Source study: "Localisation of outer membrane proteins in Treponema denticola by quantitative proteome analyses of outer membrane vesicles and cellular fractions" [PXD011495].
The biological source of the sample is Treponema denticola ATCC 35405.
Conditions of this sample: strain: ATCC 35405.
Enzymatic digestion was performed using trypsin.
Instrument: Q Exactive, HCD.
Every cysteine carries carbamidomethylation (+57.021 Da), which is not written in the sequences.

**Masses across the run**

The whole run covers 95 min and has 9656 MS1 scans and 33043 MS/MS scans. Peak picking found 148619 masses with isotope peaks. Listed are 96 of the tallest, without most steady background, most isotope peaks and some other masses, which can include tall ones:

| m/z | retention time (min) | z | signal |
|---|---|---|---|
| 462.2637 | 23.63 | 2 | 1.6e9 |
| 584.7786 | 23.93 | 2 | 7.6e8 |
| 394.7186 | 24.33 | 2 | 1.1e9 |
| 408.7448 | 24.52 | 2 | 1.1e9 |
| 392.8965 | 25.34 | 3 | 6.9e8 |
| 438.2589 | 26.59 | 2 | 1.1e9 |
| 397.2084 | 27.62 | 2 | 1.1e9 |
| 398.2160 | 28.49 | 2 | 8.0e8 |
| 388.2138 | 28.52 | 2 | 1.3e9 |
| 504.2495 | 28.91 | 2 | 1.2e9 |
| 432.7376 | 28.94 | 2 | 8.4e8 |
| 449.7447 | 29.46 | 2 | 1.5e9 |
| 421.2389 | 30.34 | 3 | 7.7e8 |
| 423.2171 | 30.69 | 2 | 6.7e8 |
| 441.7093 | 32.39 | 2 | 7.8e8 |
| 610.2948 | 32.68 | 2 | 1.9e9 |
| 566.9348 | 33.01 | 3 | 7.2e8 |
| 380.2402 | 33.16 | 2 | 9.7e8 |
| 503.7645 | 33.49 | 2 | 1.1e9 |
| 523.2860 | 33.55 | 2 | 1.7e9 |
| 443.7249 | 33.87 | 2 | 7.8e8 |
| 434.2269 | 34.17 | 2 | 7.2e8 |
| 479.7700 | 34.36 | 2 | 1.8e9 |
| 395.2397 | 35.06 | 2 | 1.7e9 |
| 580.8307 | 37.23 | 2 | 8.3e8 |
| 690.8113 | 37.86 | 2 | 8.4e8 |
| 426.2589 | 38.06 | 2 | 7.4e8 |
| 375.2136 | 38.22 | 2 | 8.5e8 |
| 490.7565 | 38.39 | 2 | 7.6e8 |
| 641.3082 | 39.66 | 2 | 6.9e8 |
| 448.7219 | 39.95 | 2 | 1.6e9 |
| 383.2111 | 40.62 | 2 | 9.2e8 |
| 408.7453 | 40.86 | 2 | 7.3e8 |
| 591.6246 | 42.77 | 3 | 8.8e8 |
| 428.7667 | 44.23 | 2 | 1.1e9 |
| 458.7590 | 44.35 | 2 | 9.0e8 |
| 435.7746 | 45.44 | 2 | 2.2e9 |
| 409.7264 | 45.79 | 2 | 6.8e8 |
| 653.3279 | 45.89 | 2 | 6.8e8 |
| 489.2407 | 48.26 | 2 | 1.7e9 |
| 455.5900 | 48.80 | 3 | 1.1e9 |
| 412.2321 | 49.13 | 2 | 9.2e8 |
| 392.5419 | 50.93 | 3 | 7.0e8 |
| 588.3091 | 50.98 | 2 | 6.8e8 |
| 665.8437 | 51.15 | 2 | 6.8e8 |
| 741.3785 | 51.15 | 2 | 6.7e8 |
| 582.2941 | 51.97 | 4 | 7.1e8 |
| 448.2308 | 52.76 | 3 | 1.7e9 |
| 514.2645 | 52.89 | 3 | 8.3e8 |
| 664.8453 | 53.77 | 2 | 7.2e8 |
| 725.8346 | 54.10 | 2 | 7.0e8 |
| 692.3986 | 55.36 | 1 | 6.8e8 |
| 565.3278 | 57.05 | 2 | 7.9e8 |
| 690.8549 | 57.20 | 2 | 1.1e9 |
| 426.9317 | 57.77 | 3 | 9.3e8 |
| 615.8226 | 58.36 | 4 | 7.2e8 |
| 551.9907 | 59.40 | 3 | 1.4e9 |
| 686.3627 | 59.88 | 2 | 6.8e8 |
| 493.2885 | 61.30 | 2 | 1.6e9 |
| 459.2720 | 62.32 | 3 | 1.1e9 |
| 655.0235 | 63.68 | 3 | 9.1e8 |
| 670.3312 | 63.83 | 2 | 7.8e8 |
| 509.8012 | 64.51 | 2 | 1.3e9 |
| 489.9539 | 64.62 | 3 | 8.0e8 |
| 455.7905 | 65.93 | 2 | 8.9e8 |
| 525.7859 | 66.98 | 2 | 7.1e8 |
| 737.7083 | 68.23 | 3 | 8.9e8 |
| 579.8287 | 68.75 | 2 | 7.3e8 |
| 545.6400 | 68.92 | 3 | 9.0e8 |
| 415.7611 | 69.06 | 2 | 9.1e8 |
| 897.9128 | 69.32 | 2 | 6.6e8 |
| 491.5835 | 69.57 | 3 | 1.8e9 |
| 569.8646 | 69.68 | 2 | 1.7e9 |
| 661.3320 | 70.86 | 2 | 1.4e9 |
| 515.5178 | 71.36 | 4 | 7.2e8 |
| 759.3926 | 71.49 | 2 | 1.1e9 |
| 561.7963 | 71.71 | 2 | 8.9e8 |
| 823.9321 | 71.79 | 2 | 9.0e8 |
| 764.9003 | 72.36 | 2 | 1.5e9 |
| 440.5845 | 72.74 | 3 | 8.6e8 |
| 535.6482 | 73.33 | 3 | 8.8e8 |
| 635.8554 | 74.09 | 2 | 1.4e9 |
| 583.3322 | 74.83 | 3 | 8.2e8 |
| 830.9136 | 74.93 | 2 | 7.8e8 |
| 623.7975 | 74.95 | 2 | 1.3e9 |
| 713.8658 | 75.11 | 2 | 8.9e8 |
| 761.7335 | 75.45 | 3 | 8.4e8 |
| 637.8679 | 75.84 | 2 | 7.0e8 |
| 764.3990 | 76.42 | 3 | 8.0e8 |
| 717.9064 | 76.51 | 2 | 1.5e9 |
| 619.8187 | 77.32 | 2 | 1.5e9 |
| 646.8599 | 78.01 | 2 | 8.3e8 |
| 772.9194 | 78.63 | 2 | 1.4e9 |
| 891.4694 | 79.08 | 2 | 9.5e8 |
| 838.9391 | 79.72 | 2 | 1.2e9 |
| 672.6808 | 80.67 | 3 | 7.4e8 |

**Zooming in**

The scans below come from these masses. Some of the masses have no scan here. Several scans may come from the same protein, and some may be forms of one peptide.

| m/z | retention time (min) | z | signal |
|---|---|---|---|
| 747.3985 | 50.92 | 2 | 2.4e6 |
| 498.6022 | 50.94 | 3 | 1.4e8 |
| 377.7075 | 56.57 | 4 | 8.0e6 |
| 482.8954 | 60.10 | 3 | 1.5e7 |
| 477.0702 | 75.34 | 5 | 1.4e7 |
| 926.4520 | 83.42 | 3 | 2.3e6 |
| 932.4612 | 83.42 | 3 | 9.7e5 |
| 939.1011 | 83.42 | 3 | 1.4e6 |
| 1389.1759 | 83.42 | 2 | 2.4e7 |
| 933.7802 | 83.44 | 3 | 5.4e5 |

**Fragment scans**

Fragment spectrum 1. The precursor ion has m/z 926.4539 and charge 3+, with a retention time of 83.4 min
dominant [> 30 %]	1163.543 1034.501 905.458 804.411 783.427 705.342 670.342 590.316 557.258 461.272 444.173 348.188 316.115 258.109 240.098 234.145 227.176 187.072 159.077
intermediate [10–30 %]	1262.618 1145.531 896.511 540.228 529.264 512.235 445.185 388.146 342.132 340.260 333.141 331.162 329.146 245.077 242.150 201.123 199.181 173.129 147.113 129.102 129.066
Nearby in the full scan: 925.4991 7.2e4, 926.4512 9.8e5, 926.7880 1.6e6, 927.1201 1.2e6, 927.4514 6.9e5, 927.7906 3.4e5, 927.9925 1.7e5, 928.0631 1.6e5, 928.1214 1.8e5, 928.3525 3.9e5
Suggested sequence: DAEQIIILMGSGADTVEETVDELNSK 99%
Protein: Pyruvate ferredoxin/flavodoxin oxidoreductase family protein (TDE_0665, Q73PY0)
Fragment annotation:
- b5, 557.258
- b4, 444.173
- y3, 348.188
- y6, 705.342
- b6, 670.342
- b3, 316.115
- b2, 187.072
- y10, 1163.543
- int EQ, 258.109
- y4, 461.272
- y5, 590.316
- int II, 227.176
- y8, 905.458
- y2, 234.145
- int EQ-H2O, 240.098
- a2, 159.077
- b7, 783.427
- y9, 1034.501
- y7, 804.411
- int II-CO, 199.181
- int DE, 245.077
- y1-H2O, 129.102
- int AEQ, 329.146
- y3-NH3, 331.162
- int TV-CO, 173.129
- int III, 340.260
- int TV, 201.123
- y1, 147.113
- int QI, 242.150
- a5, 529.264
- y10-H2O, 1145.531
- y11, 1262.618
- b8, 896.511
- b5-NH3, 540.228
- int GA, 129.066

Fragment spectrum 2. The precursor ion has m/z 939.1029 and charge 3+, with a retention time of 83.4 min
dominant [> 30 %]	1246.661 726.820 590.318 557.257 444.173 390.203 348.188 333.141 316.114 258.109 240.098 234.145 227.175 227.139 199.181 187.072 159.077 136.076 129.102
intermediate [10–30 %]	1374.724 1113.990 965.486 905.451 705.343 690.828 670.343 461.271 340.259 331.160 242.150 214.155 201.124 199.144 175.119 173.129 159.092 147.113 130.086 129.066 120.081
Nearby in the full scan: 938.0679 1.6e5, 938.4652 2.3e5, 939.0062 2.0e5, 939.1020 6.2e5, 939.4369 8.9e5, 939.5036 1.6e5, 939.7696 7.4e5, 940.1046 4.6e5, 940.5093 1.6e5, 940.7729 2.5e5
Suggested sequence: DAEQIIILMGSGADTVEETVDELNSK, carrying a calcium ion in place of two protons (+37.947 Da) at an undetermined site 40%
Protein: Pyruvate ferredoxin/flavodoxin oxidoreductase family protein (TDE_0665, Q73PY0), if the peptide is right
Fragment annotation:
- b2, 187.072
- b3, 316.114
- b4, 444.173
- a2, 159.077
- int EQ, 258.109
- int II, 227.175
- int EQ-H2O, 240.098
- b5, 557.257
- int II-CO, 199.181
- y1-H2O, 129.102
- y2, 234.145
- y3, 348.188
- y5, 590.318
- y1, 147.113
- y6, 705.343
- int QI, 242.150
- y1-NH3, 130.086
- int III, 340.259
- int GA, 129.066
- b6, 670.343
- y4, 461.271
- int QI-CO, 214.155
- int TV, 201.124
- y3-NH3, 331.160
- int TV-CO, 173.129
- y8, 905.451

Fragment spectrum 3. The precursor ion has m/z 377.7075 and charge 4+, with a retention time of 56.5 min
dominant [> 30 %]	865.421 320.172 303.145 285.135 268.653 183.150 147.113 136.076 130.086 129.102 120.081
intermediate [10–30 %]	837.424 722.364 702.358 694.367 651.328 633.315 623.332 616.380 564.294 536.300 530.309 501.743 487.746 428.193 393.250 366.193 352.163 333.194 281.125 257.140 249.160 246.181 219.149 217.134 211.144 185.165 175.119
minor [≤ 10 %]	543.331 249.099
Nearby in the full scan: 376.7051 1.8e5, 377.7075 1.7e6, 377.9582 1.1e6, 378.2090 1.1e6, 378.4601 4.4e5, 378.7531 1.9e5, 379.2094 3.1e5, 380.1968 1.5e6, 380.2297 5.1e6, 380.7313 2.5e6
Suggested sequence: LYRPFSAE(me)HFVK 35%
Protein: Pyruvate ferredoxin/flavodoxin oxidoreductase family protein (TDE_0665, Q73PY0), if the peptide is right
Fragment annotation:
- Imm-F, 120.081
- Imm-Y, 136.076
- y1-H2O, 129.102
- y1, 147.113
- y1-NH3, 130.086
- y3, 393.250
- b3++, 217.134
- int E(me)HF, 428.193
- b4, 530.309
- int YRPF, 564.294
- int AE(me)H, 352.163
- y2, 246.181
- a2, 249.160

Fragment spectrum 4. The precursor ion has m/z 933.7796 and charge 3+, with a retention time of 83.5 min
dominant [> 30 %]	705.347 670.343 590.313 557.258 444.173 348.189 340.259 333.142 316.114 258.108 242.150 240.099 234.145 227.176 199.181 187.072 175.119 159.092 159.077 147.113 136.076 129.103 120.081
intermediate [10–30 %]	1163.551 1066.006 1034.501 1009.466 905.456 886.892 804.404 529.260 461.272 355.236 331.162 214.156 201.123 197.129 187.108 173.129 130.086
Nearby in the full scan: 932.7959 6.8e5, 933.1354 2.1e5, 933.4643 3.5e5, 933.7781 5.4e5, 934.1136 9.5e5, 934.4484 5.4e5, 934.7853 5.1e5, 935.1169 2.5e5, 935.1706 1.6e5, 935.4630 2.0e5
Compared with scan 1, this peptide measures about 21.98 Da heavier. Shared peaks include that scan's y3, y4, y5, y6, y7, y8, y9 and y10.
Suggested sequence: DAEQIIILMGSGADTVEETVDELNSK with a sodium ion in place of a proton (+21.982 Da) (unlocalised) 90%
Protein: Pyruvate ferredoxin/flavodoxin oxidoreductase family protein (TDE_0665, Q73PY0)
Fragment annotation:
- b2, 187.072
- b4, 444.173
- a2, 159.077
- int II, 227.176
- b3, 316.114
- y3, 348.189
- int EQ, 258.108
- y1-H2O, 129.103
- b5, 557.258
- int II-CO, 199.181
- y2, 234.145
- y1, 147.113
- y5, 590.313
- int EQ-H2O, 240.099
- y6, 705.347
- int QI, 242.150
- b6, 670.343
- int III, 340.259
- int TV, 201.123
- y4, 461.272
- int QI-CO, 214.156
- y10, 1163.551
- y17++, 886.892
- y8, 905.456
- y1-NH3, 130.086
- a5, 529.260
- y7, 804.404
- int TV-CO, 173.129
- y3-NH3, 331.162
- int QII, 355.236
- y9, 1034.501

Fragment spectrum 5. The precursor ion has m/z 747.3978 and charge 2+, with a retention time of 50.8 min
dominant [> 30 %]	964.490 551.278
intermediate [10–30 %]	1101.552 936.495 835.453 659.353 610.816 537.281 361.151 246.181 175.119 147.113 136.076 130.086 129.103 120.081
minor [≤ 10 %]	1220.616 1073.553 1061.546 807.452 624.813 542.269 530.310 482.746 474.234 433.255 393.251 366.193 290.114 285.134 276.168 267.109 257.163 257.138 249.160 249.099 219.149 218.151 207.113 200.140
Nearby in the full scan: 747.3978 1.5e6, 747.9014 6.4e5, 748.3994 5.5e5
Suggested sequence: LYRPFSAEHFVK 99%
Protein: Pyruvate ferredoxin/flavodoxin oxidoreductase family protein (TDE_0665, Q73PY0)
Fragment annotation:
- b8, 964.490
- b9++, 551.278
- Imm-F, 120.081
- y1-H2O, 129.103
- y1, 147.113
- a8, 936.495
- b9, 1101.552
- y1-NH3, 130.086
- y5, 659.353
- y2, 246.181
- Imm-Y, 136.076
- b7, 835.453
- b10++, 624.813
- b3, 433.255
- y3, 393.251
- int HF, 285.134
- a9, 1073.553
- a2, 249.160
- int HF-CO, 257.138
- a7, 807.452
- int EH, 267.109
- y9, 1061.546
- b8++, 482.746
- b4, 530.310
- b9-H2O++, 542.269
- b8-NH3++, 474.234
- int EH-H2O, 249.099

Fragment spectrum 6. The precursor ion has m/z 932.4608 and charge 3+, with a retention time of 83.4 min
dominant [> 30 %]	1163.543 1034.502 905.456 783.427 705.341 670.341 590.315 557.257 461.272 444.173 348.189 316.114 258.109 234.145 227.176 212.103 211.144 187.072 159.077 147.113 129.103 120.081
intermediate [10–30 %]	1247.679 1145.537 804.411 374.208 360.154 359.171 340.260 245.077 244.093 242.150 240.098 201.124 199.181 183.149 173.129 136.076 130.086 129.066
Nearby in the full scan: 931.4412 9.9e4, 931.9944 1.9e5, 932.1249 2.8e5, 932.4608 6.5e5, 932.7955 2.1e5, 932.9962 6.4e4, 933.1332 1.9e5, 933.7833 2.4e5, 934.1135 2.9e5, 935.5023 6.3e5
Suggested sequence: DAEQIIILM(ox)GSGADTVEETVDELNSK with an M+2 precursor 90%
Protein: Pyruvate ferredoxin/flavodoxin oxidoreductase family protein (TDE_0665, Q73PY0)
Fragment annotation:
- b5, 557.257
- b4, 444.173
- y6, 705.341
- y10, 1163.543
- y3, 348.189
- b3, 316.114
- b6, 670.341
- b2, 187.072
- y8, 905.456
- y5, 590.315
- y1-H2O, 129.103
- int II, 227.176
- y1, 147.113
- int EQ, 258.109
- y9, 1034.502
- y4, 461.272
- b7, 783.427
- y2, 234.145
- a2, 159.077
- int II-CO, 199.181
- int EQ-H2O, 240.098
- y7, 804.411
- int DE, 245.077
- int QI, 242.150
- int GA, 129.066
- int GAD, 244.093
- int TV-CO, 173.129
- y1-NH3, 130.086
- y10-H2O, 1145.537
- int ILM(ox), 374.208
- int TV, 201.124
- int III, 340.260

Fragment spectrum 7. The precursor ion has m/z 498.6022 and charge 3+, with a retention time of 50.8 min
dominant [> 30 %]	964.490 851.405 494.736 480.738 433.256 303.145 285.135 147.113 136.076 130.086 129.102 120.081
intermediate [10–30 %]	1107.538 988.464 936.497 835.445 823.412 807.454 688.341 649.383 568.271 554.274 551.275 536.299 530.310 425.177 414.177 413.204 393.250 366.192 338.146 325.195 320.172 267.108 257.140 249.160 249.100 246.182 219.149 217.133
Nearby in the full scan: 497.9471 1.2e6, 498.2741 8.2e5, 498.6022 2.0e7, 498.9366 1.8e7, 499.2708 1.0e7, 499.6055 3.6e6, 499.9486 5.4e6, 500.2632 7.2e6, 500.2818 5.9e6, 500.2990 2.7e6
Same neutral mass as scan 5, at another charge and at about the same time. Recurring here: scan 5's b3, b4, b7, b8, b9++, y1, y2 and y3.
Suggested sequence: LYRPFSAEHFVK 99%
Protein: Pyruvate ferredoxin/flavodoxin oxidoreductase family protein (TDE_0665, Q73PY0)
Fragment annotation:
- Imm-F, 120.081
- Imm-Y, 136.076
- b8, 964.490
- y1-H2O, 129.102
- y1, 147.113
- y1-NH3, 130.086
- int HF, 285.135
- b3, 433.256
- y2, 246.182
- y3, 393.250
- a8, 936.497
- a2, 249.160
- int HF-CO, 257.140
- int EHF, 414.177
- int YR, 320.172
- int EH, 267.108
- b4, 530.310
- b7, 835.445
- b3++, 217.133
- int EH-H2O, 249.100
- int AEH, 338.146
- a7, 807.454
- b9++, 551.275
- int SAEH, 425.177

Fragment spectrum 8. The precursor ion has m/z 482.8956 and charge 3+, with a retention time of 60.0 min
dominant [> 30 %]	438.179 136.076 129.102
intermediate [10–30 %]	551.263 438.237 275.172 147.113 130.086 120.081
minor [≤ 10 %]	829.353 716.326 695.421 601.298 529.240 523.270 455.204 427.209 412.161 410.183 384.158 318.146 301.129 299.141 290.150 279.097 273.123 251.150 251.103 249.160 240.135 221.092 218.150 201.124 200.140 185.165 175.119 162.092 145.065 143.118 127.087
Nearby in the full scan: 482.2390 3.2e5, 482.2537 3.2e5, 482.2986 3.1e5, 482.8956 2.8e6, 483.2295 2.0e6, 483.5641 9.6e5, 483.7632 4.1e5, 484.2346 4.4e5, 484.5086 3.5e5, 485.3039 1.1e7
Suggested sequence: (+26)-QYHLYDYYGAK 80%
Protein: Pyruvate ferredoxin/flavodoxin oxidoreductase family protein (TDE_0665, Q73PY0), if the peptide is right
Fragment annotation:
- Imm-Y, 136.076
- y1-H2O, 129.102
- b3-NH3, 438.179
- y1, 147.113
- y3, 275.172
- y1-NH3, 130.086
- y4, 438.237
- b4-NH3, 551.263
- b3, 455.204
- b6-NH3, 829.353
- y2, 218.150
- int YG, 221.092
- b2, 318.146
- a2, 290.150
- int YD-CO, 251.103
- y5, 601.298
- y2-H2O, 200.140
- a1, 127.087
- int YYG, 384.158
- y6, 716.326
- a3, 427.209
- int HL, 251.150
- int YD, 279.097
- int YH, 301.129
- y2-NH3, 201.124
- int HLYD, 529.240

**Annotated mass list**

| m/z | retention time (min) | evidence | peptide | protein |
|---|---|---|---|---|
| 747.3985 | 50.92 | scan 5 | LYRPFSAEHFVK | Pyruvate ferredoxin/flavodoxin oxidoreductase family protein (Q73PY0) |
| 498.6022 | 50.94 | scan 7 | LYRPFSAEHFVK | Pyruvate ferredoxin/flavodoxin oxidoreductase family protein (Q73PY0) |
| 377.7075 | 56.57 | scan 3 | LYRPFSAE(me)HFVK (only a guess) | Pyruvate ferredoxin/flavodoxin oxidoreductase family protein (Q73PY0), if the peptide is right |
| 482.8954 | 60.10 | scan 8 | (+26)-QYHLYDYYGAK (uncertain) | Pyruvate ferredoxin/flavodoxin oxidoreductase family protein (Q73PY0), if the peptide is right |
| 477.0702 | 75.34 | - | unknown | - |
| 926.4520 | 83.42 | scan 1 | DAEQIIILMGSGADTVEETVDELNSK | Pyruvate ferredoxin/flavodoxin oxidoreductase family protein (Q73PY0) |
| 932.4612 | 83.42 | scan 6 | DAEQIIILM(ox)GSGADTVEETVDELNSK with an M+2 precursor | Pyruvate ferredoxin/flavodoxin oxidoreductase family protein (Q73PY0) |
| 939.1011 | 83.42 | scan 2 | DAEQIIILMGSGADTVEETVDELNSK with a calcium ion in place of two protons (+37.947 Da); the site is not settled (only a guess) | Pyruvate ferredoxin/flavodoxin oxidoreductase family protein (Q73PY0), if the peptide is right |
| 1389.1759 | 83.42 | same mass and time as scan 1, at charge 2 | DAEQIIILMGSGADTVEETVDELNSK | Pyruvate ferredoxin/flavodoxin oxidoreductase family protein (Q73PY0) |
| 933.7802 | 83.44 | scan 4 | DAEQIIILMGSGADTVEETVDELNSK, carrying a sodium ion in place of a proton (+21.982 Da) at an undetermined site | Pyruvate ferredoxin/flavodoxin oxidoreductase family protein (Q73PY0) |

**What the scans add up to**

- Scans 1, 4, 5, 6 and 7: 2 peptides of Pyruvate ferredoxin/flavodoxin oxidoreductase family protein (TDE_0665, Q73PY0). These scans cover residues 270-295 and 306-317 of its 1186 residues. Scans 2, 3 and 8 may belong here too.